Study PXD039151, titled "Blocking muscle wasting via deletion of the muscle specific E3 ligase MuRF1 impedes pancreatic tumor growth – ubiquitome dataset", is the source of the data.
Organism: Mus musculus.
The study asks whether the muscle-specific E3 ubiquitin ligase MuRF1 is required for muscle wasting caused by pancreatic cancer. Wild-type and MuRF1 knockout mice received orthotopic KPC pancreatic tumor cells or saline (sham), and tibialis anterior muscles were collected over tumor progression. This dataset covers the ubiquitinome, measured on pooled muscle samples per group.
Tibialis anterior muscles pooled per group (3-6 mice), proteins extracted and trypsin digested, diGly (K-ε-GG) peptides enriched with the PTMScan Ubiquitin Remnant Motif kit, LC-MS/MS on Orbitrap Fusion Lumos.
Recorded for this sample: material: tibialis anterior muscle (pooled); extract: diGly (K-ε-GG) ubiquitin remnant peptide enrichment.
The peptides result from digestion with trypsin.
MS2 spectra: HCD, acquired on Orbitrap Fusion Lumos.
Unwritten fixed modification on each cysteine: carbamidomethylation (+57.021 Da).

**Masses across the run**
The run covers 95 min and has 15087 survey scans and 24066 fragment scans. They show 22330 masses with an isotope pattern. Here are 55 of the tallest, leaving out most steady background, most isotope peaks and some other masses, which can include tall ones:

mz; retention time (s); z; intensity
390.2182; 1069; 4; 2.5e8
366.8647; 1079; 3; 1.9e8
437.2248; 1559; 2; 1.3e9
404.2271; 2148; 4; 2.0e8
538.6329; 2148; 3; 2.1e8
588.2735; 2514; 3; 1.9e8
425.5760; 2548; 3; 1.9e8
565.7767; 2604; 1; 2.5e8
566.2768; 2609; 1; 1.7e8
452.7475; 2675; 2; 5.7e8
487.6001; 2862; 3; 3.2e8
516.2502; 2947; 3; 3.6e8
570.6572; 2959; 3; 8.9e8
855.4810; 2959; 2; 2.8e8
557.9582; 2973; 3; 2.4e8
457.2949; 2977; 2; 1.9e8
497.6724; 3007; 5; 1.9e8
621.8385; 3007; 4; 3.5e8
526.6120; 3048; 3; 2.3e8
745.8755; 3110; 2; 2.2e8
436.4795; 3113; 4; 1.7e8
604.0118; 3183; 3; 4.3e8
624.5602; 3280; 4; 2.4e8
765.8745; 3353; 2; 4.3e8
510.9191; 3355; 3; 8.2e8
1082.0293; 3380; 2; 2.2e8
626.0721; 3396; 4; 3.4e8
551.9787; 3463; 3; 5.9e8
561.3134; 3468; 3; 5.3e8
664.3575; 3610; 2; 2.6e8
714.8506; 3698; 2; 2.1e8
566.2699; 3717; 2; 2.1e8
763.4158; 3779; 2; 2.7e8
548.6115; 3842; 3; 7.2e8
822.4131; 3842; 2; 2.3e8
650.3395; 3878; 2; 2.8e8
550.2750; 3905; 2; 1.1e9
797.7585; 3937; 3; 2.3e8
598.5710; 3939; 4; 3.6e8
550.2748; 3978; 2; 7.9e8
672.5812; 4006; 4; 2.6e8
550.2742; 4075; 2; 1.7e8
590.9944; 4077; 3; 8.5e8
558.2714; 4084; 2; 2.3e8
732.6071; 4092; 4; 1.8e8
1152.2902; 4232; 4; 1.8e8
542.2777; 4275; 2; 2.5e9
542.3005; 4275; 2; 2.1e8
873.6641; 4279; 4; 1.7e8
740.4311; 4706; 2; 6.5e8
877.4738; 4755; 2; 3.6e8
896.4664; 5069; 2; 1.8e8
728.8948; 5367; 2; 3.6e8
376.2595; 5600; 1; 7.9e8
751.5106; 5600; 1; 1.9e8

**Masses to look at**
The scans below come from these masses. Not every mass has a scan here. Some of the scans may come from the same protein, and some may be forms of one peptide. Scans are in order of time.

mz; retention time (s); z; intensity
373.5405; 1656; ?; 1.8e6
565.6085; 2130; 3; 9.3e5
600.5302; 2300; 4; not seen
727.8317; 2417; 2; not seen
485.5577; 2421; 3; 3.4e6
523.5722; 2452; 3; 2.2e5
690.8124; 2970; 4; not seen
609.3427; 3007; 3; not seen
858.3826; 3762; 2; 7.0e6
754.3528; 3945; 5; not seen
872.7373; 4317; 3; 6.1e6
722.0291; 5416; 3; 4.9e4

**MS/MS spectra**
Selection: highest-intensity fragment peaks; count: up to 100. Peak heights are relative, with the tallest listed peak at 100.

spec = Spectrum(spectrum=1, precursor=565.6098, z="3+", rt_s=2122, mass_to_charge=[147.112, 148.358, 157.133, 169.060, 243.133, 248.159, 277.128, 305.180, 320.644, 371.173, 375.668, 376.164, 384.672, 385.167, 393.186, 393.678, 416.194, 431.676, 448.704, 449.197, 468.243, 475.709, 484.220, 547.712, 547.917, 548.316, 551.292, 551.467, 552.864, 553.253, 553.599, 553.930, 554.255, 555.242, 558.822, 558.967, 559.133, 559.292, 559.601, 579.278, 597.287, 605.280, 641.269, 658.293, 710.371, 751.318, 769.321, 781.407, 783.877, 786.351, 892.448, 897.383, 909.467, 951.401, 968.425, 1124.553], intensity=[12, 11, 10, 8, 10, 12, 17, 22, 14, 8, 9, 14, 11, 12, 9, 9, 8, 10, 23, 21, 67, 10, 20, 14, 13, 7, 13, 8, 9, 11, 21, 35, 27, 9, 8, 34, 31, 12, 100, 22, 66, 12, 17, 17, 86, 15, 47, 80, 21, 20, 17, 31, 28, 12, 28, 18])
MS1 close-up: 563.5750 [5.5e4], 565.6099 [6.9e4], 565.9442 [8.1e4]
Candidates, best first:
1. QGTFHSQQALEYGTK (confidence 99%)
Source protein: Succinate--CoA ligase [ADP/GDP-forming] subunit alpha, mitochondrial (Suclg1, Q9WUM5)
Annotation:
147.112 → y1
169.060 → b2-NH3
243.133 → int LE
248.159 → y2
277.128 → b5-H2O++
305.180 → y3
320.644 → b6-H2O++
384.672 → b7-H2O++
385.167 → b7-NH3++
393.678 → b7++
416.194 → b4-H2O
448.704 → b8-H2O++
449.197 → b8-NH3++
468.243 → y4
484.220 → b9-H2O++
553.253 → b5-H2O
559.601 → precursor-H2O+++
579.278 → y5-H2O
597.287 → y5
605.280 → b11-H2O++
641.269 → b6-NH3
658.293 → b6
710.371 → y6
769.321 → b7-NH3
781.407 → y7
783.877 → y14++
786.351 → b7
897.383 → b8-NH3
909.467 → y8
968.425 → b9-NH3
1124.553 → y10

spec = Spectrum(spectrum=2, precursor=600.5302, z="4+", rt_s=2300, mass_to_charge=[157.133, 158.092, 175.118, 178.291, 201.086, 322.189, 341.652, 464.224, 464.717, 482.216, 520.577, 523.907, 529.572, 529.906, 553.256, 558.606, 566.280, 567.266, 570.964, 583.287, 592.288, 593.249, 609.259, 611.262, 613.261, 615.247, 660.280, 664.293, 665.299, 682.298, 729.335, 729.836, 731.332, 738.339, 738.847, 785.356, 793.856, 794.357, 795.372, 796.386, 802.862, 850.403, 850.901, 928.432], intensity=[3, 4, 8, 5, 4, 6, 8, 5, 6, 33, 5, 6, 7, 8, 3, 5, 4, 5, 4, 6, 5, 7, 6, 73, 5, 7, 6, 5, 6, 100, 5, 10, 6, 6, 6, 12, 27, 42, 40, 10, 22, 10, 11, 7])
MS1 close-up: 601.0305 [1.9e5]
Candidates, best first:
1. QMKEDAKGK[GG]SEEELAECFR (confidence 45%)
2. QMKEDAK[GG]GKSEEELAECFR (confidence 30%)
3. QMK[GG]EDAKGKSEEELAECFR (confidence 15%)
Source protein: Troponin C, skeletal muscle (Tnnc2, P20801)
Annotation for the first candidate:
158.092 → y1-NH3
175.118 → y1
201.086 → int AE
322.189 → y2
341.652 → y5++
482.216 → y3
566.280 → y13+++
593.249 → y4-H2O
611.262 → y4
615.247 → b5-NH3
664.293 → y5-H2O
665.299 → b11-NH3++
682.298 → y5
729.335 → b12-H2O++
729.836 → b12-NH3++
738.339 → b12++
738.847 → b12++ isotope
793.856 → b13-H2O++
794.357 → b13-NH3++
795.372 → y6
802.862 → b13++
850.403 → b14-H2O++
850.901 → b14-NH3++

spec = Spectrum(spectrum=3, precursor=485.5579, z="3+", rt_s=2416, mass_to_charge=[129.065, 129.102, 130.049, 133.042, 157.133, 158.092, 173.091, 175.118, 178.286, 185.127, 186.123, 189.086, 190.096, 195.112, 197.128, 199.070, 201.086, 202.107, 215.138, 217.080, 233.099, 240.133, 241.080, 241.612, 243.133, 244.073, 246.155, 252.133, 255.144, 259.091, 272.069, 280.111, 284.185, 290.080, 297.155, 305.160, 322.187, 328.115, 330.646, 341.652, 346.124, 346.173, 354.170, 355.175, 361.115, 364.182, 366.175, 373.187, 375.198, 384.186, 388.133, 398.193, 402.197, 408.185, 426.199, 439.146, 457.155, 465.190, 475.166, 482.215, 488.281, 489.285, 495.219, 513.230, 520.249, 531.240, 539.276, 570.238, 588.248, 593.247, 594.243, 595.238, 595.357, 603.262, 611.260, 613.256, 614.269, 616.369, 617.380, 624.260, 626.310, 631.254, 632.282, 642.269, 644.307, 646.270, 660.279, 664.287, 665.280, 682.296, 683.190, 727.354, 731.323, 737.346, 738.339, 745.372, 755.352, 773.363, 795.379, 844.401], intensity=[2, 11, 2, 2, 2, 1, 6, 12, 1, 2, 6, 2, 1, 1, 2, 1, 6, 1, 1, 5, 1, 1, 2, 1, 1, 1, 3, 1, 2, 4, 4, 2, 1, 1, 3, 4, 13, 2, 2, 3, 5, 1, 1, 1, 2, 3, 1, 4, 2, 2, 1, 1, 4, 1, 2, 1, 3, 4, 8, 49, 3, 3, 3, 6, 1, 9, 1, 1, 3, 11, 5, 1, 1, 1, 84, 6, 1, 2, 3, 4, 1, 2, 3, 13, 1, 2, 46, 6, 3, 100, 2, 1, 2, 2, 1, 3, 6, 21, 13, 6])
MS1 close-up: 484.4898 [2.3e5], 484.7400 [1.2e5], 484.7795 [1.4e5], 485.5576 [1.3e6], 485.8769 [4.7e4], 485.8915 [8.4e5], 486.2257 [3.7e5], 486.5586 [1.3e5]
Candidates, best first:
1. GKSEEELAECFR (confidence 99%)
Source protein: Troponin C, skeletal muscle (Tnnc2, P20801)
Annotation:
133.042 → immonium C(cam)
157.133 → int LA-CO
158.092 → y1-NH3
173.091 → int AE-CO
175.118 → y1
185.127 → int LA
186.123 → b2
189.086 → int SE-CO
199.070 → int SE-H2O
201.086 → int AE
215.138 → int EL-CO
217.080 → int SE
233.099 → y3-NH3++
241.080 → int EE-H2O
241.612 → y3++
243.133 → int EL
255.144 → b3-H2O
259.091 → int EE
272.069 → int EC-H2O
290.080 → int EC
305.160 → y2-NH3
322.187 → y2
328.115 → int SEE-H2O
330.646 → b6++
341.652 → y5++
346.124 → int SEE
361.115 → int AEC
384.186 → b4-H2O
388.133 → int EEE
398.193 → y6++
402.197 → b4
465.190 → y3-NH3
475.166 → int SEEE
482.215 → y3
513.230 → b5-H2O
531.240 → b5
593.247 → y4-H2O
611.260 → y4
642.269 → b6-H2O
660.279 → b6
664.287 → y5-H2O
682.296 → y5
745.372 → a7
755.352 → b7-H2O
773.363 → b7
795.379 → y6
844.401 → b8

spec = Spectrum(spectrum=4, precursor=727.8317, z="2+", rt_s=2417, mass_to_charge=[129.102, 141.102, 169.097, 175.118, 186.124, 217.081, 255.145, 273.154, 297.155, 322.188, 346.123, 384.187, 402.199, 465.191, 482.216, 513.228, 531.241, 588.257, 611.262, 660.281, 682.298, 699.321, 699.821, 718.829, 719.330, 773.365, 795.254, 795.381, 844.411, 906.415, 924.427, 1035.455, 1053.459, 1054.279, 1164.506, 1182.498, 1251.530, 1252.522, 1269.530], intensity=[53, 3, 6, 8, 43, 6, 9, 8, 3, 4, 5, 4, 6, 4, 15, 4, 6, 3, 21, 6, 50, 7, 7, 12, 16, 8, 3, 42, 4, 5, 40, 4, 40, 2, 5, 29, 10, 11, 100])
The same neutral mass as scan 3, in a different charge state and at about the same time. Shared peaks include that scan's b7, b8, y1, y2, y3, y4, y5 and y6.
Candidates, best first:
1. GKSEEELAECFR (confidence 99%)
Source protein: Troponin C, skeletal muscle (Tnnc2, P20801)
Annotation:
169.097 → b2-NH3
175.118 → y1
186.124 → b2
217.081 → int SE
255.145 → b3-H2O
273.154 → b3
322.188 → y2
346.123 → int SEE
384.187 → b4-H2O
402.199 → b4
465.191 → y3-NH3
482.216 → y3
513.228 → b5-H2O
531.241 → b5
611.262 → y4
660.281 → b6
682.298 → y5
699.321 → y11++
699.821 → y11++ isotope
718.829 → precursor-H2O++
719.330 → precursor-NH3++
773.365 → b7
795.381 → y6
844.411 → b8
906.415 → y7-H2O
924.427 → y7
1035.455 → y8-H2O
1053.459 → y8
1164.506 → y9-H2O
1182.498 → y9
1251.530 → y10-H2O
1252.522 → y10-NH3
1269.530 → y10

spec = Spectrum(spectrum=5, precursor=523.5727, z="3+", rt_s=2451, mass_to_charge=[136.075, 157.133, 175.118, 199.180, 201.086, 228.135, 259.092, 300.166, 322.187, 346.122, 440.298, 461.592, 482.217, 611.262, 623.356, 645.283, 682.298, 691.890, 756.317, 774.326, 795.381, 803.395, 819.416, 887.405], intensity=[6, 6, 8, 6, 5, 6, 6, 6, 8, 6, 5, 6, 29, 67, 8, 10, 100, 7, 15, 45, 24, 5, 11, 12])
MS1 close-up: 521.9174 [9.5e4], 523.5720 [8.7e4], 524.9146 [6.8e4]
Against scan 3, the neutral mass is about 114.04 Da heavier. Recurring here: scan 3's y1, y2, y3, y4, y5 and y6. Shifted by that mass: that scan's b2 to 300.166, b5 to 645.283, b6 to 774.326, b7 to 887.405.
Candidates, best first:
1. GK[GG]SEEELAECFR (confidence 99%)
Source protein: Troponin C, skeletal muscle (Tnnc2, P20801)
Annotation:
175.118 → y1
201.086 → int AE
259.092 → int EE
300.166 → b2
322.187 → y2
346.122 → int SEE
482.217 → y3
611.262 → y4
645.283 → b5
682.298 → y5
756.317 → b6-H2O
774.326 → b6
795.381 → y6
887.405 → b7

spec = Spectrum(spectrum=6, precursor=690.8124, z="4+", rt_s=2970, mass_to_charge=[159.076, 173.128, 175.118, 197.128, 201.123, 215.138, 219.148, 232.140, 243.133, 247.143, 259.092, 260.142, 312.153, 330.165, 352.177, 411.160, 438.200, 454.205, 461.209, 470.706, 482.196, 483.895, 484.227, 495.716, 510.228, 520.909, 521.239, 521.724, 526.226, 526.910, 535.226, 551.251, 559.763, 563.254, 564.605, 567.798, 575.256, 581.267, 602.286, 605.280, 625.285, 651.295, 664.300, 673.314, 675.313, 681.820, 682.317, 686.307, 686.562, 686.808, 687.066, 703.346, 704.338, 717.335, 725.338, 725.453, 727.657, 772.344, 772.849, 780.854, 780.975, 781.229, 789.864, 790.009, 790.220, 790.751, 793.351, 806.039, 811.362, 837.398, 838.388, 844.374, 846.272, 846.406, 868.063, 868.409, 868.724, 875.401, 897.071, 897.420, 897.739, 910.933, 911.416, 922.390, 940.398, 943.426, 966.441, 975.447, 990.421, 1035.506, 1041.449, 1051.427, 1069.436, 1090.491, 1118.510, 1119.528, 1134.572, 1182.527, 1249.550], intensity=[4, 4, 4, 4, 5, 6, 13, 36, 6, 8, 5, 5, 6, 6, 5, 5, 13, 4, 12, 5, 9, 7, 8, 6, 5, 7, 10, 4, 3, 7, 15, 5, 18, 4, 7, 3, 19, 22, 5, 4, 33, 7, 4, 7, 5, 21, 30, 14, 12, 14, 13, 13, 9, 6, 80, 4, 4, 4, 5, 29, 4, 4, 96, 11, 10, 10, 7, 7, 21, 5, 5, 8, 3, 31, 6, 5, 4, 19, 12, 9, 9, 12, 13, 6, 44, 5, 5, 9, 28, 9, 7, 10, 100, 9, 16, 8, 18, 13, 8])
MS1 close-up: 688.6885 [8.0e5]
Candidates, best first:
1. ASGEHVTEEEIESLMKDGDKNNDGR (confidence 99%)
Source protein: Troponin C, skeletal muscle (Tnnc2, P20801)
Annotation:
159.076 → b2
173.128 → int VT-CO
175.118 → y1
201.123 → int VT
215.138 → int EI-CO
232.140 → y2
243.133 → int EI
259.092 → int EE
260.142 → int MK
312.153 → int VTE-H2O
330.165 → int VTE
352.177 → y6++
411.160 → int SGEH
438.200 → y8++
454.205 → a5
461.209 → y4
470.706 → b9++
482.196 → b5
483.895 → y13+++
484.227 → y13+++ isotope
495.716 → y9++
526.226 → b10-H2O++
526.910 → y14+++
535.226 → b10++
551.251 → y10-NH3++
559.763 → y10++
563.254 → b6-H2O
564.605 → y15+++
575.256 → y5
581.267 → b6
625.285 → y11++
651.295 → y23++++
664.300 → b7-H2O
673.314 → y12-NH3++
681.820 → y12++
682.317 → b7
686.307 → precursor-H2O++++
686.562 → precursor-NH3++++
686.808 → precursor-NH3++++ isotope
703.346 → y6
725.338 → y13++
780.854 → y14-H2O++
789.864 → y14++
793.351 → b8-H2O
806.039 → y21+++
811.362 → b8
837.398 → y15-H2O++
846.406 → y15++
868.063 → y23+++
875.401 → y8
897.071 → y24+++
910.933 → y16++
922.390 → b9-H2O
940.398 → b9
943.426 → b17++
966.441 → y17-H2O++
975.447 → y17++
990.421 → y9
1041.449 → a10
1051.427 → b10-H2O
1069.436 → b10
1090.491 → y19++
1118.510 → y10
1182.527 → b11
1249.550 → y11

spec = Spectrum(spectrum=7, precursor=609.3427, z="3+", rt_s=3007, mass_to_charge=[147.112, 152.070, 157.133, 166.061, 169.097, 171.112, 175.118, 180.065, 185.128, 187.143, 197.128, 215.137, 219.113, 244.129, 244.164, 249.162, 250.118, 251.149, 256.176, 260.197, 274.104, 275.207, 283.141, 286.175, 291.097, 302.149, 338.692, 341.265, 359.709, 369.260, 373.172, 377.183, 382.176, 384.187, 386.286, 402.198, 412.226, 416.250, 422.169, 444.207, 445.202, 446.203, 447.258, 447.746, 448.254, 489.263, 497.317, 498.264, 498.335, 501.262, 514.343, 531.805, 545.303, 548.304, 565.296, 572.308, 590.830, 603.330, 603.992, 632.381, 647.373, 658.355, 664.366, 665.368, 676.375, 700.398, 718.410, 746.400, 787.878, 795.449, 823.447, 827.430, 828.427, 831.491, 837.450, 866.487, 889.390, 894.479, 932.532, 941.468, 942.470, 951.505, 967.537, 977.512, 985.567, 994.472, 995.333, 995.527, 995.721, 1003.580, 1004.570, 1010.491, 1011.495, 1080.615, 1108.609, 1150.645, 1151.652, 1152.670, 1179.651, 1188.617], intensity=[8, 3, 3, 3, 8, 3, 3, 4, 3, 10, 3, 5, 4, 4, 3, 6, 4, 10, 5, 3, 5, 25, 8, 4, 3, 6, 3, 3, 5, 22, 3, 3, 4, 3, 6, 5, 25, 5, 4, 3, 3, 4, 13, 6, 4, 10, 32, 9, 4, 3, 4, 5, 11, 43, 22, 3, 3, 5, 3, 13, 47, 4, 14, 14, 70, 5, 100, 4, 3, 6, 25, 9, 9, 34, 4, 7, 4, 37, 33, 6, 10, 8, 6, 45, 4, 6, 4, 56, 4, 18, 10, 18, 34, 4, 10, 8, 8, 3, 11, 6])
Candidates, best first: unassigned

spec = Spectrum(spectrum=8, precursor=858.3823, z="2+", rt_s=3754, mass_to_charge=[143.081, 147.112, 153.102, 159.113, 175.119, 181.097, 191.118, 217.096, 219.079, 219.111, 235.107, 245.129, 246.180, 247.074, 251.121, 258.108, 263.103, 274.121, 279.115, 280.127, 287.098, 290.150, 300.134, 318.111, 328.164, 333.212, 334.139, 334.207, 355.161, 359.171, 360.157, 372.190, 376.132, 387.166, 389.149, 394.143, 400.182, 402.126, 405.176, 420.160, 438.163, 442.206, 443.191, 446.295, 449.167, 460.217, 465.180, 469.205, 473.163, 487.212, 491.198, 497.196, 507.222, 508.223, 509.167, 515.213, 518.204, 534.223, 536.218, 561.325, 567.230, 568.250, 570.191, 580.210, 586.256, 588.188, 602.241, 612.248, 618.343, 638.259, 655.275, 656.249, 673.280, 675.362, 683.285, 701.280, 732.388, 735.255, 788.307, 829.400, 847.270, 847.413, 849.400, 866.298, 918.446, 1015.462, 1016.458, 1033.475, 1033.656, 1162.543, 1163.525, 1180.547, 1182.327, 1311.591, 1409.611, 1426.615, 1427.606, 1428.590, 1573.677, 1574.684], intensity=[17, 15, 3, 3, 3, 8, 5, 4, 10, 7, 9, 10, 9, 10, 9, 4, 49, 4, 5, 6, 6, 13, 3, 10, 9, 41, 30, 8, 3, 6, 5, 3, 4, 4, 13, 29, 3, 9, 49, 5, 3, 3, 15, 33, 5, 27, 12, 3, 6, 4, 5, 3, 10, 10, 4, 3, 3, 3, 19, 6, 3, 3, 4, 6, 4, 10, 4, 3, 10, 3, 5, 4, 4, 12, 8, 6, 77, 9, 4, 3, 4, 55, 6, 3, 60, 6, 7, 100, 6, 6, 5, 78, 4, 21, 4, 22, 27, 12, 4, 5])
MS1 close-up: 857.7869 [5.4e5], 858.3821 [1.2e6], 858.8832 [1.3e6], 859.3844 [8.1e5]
Candidates, best first:
1. AAFDMFDADGGGDISVK (confidence 99%)
Source protein: Troponin C, skeletal muscle (Tnnc2, P20801)
Annotation:
143.081 → b2
147.112 → y1
191.118 → int AF-CO
219.079 → int DM-CO
219.111 → int AF
235.107 → int FD-CO
246.180 → y2
247.074 → int DM
251.121 → int MF-CO
263.103 → int FD
279.115 → int MF
287.098 → int DGGG
290.150 → b3
333.212 → y3
334.139 → int AFD
387.166 → b4-H2O
394.143 → int FDM
405.176 → b4
446.295 → y4
449.167 → int FDAD
465.180 → int AFDM
508.223 → a5
509.167 → int DMFD
518.204 → b5-H2O
536.218 → b5
561.325 → y5
618.343 → y6
675.362 → y7
683.285 → b6
732.388 → y8
829.400 → y9-H2O
847.413 → y9
918.446 → y10
1015.462 → y11-H2O
1016.458 → y11-NH3
1033.475 → y11
1162.543 → y12-H2O
1163.525 → y12-NH3
1180.547 → y12
1311.591 → y13
1426.615 → y14
1427.606 → y14 isotope
1573.677 → y15
1574.684 → y15 isotope

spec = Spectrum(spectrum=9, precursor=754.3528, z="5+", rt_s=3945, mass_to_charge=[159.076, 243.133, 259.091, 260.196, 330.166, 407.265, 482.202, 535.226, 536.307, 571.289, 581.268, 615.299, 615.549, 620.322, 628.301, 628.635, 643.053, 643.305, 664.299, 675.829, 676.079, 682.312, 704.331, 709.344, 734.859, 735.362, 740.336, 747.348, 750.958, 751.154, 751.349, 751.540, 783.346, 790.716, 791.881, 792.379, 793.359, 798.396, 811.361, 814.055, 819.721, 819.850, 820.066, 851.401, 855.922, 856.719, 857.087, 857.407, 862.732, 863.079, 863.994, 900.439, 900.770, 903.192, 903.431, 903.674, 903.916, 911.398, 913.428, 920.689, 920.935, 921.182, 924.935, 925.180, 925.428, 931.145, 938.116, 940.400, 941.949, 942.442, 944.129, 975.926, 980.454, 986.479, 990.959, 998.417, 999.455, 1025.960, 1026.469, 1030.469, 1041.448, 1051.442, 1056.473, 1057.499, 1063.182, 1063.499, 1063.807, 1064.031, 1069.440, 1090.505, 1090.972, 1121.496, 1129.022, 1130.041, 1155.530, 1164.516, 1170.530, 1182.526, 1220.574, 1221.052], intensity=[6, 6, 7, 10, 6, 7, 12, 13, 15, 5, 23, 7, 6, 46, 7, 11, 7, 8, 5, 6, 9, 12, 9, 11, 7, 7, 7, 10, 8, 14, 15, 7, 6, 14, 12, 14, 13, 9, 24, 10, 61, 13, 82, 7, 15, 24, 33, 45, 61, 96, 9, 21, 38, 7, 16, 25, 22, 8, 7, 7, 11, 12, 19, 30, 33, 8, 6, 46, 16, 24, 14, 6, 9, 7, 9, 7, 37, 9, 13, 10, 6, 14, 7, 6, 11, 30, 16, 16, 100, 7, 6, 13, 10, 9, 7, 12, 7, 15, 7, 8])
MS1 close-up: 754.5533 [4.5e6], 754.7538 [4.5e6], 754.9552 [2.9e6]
Against scan 6, this peptide measures about 1007.51 Da heavier. Shared peaks include that scan's b5, b6, b7, b8, b9, b10, b10++ and b11. Shifted by that mass, divided by the ion's charge: scan 6's y6++ to 855.922 (y14++ here), y8++ to 941.949 (y16++ here), y9++ to 999.455 (y17++ here), y10++ to 1063.499 (y18++ here), y11++ to 1129.022 (y19++ here).
Candidates, best first:
1. ASGEHVTEEEIESLMKDGDKNNDGRIDFDEFLK (confidence 99%)
Source protein: Troponin C, skeletal muscle (Tnnc2, P20801)
Annotation:
159.076 → b2
243.133 → int EI
259.091 → int EE
260.196 → y2
330.166 → int VTE
407.265 → y3
482.202 → b5
535.226 → b10++
536.307 → y4
581.268 → b6
620.322 → y10++
628.301 → y16+++
628.635 → y16+++ isotope
664.299 → b7-H2O
682.312 → b7
709.344 → y18+++
734.859 → y12++
735.362 → y12++ isotope
747.348 → b14-H2O++
750.958 → precursor-NH3^5
751.154 → precursor-NH3^5 isotope
751.349 → precursor-NH3^5 2nd isotope
790.716 → y20+++
791.881 → y13++
792.379 → y13++ isotope
793.359 → b8-H2O
798.396 → y6
811.361 → b8
819.721 → y21+++
855.922 → y14++
862.732 → y22+++
900.439 → y23+++
900.770 → y23+++ isotope
913.428 → y7
940.400 → b9
941.949 → y16++
942.442 → y16++ isotope
986.479 → y25+++
990.959 → y17-NH3++
999.455 → y17++
1041.448 → a10
1051.442 → b10-H2O
1063.499 → y18++
1069.440 → b10
1129.022 → y19++
1164.516 → b11-H2O
1182.526 → b11
1220.574 → y21-NH3++

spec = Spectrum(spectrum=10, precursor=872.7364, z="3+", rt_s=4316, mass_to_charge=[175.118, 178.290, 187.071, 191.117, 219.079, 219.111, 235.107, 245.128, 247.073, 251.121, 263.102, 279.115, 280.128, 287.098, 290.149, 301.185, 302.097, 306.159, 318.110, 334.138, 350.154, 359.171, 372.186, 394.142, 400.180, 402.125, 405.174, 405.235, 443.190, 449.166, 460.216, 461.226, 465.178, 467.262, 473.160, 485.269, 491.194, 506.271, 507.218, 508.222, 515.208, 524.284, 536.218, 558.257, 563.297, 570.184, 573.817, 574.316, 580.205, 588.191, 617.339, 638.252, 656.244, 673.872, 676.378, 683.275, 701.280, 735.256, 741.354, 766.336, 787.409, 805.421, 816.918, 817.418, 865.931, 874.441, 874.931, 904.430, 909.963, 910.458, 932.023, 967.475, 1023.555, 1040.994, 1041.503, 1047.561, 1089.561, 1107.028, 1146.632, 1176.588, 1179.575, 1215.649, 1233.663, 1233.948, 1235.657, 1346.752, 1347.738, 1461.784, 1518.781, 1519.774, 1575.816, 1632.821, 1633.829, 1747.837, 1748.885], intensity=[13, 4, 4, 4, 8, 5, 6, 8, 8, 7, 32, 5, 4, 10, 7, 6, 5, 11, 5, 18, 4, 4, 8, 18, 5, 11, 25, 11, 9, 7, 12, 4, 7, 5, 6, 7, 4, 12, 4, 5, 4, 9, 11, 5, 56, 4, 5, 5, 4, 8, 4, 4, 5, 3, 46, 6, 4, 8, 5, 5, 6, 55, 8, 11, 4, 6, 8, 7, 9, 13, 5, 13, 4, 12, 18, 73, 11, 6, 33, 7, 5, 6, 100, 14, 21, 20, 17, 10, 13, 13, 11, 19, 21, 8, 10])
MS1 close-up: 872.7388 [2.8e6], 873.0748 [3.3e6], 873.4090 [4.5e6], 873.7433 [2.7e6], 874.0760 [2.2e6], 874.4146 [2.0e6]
Compared with scan 8, this peptide measures about 900.44 Da heavier. Recurring here: that scan's b3, b4, b5 and b6. Shifted by that mass: scan 8's y1 to 1047.561 (y8 here), y2 to 1146.632 (y9 here), y3 to 1233.663 (y10 here), y4 to 1346.752 (y11 here), y5 to 1461.784 (y12 here).
Candidates, best first:
1. AAFDMFDADGGGDISVK[GG]ELGTVMR (confidence 99%)
Source protein: Troponin C, skeletal muscle (Tnnc2, P20801)
Annotation:
175.118 → y1
187.071 → int DA
191.117 → int AF-CO
219.079 → int DM-CO
219.111 → int AF
235.107 → int FD-CO
245.128 → y4-NH3++
247.073 → int DM
251.121 → int MF-CO
263.102 → int FD
279.115 → int MF
287.098 → int DGGG
290.149 → b3
302.097 → int DAD
306.159 → y2
334.138 → int AFD
372.186 → int K[GG]E
394.142 → int FDM
405.174 → b4
405.235 → y3
449.166 → int FDAD
465.178 → int AFDM
467.262 → int K[GG]EL-H2O
485.269 → int K[GG]EL
506.271 → y4
508.222 → a5
524.284 → y8++
536.218 → b5
563.297 → y5
573.817 → y9++
574.316 → y9++ isotope
617.339 → y10++
673.872 → y11++
676.378 → y6
683.275 → b6
787.409 → y7-H2O
805.421 → y7
816.918 → y15++
817.418 → y15++ isotope
865.931 → y16-NH3++
874.441 → y16++
909.963 → y17++
910.458 → y17++ isotope
967.475 → y18++
1040.994 → y19++
1041.503 → y19++ isotope
1047.561 → y8
1146.632 → y9
1215.649 → y10-H2O
1233.663 → y10
1346.752 → y11
1461.784 → y12
1518.781 → y13
1519.774 → y13 isotope
1575.816 → y14
1632.821 → y15
1633.829 → y15 isotope
1747.837 → y16

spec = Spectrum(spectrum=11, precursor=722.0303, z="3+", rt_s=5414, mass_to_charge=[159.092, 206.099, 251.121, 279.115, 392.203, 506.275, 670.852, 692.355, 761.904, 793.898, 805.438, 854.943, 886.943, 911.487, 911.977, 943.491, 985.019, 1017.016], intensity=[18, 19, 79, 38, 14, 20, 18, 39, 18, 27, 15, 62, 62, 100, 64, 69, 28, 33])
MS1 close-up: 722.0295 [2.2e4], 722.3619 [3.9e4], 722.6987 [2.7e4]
Candidates, best first: unknown

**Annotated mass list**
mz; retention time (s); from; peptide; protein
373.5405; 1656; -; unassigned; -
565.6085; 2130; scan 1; QGTFHSQQALEYGTK; Suclg1
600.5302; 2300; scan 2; QMKEDAKGK[GG]SEEELAECFR (site uncertain); Tnnc2
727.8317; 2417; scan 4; GKSEEELAECFR; Tnnc2
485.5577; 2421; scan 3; GKSEEELAECFR; Tnnc2
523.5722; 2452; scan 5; GK[GG]SEEELAECFR; Tnnc2
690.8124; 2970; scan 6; ASGEHVTEEEIESLMKDGDKNNDGR; Tnnc2
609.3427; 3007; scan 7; unassigned; -
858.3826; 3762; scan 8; AAFDMFDADGGGDISVK; Tnnc2
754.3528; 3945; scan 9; ASGEHVTEEEIESLMKDGDKNNDGRIDFDEFLK; Tnnc2
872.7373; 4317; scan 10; AAFDMFDADGGGDISVK[GG]ELGTVMR; Tnnc2
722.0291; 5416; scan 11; unassigned; -

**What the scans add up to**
- Scans 2, 3, 4, 5, 6, 8, 9 and 10: 6 peptides of Troponin C, skeletal muscle (Tnnc2, P20801). These scans cover residues 22-45, 83-101 and 122-154 of its 160 residues.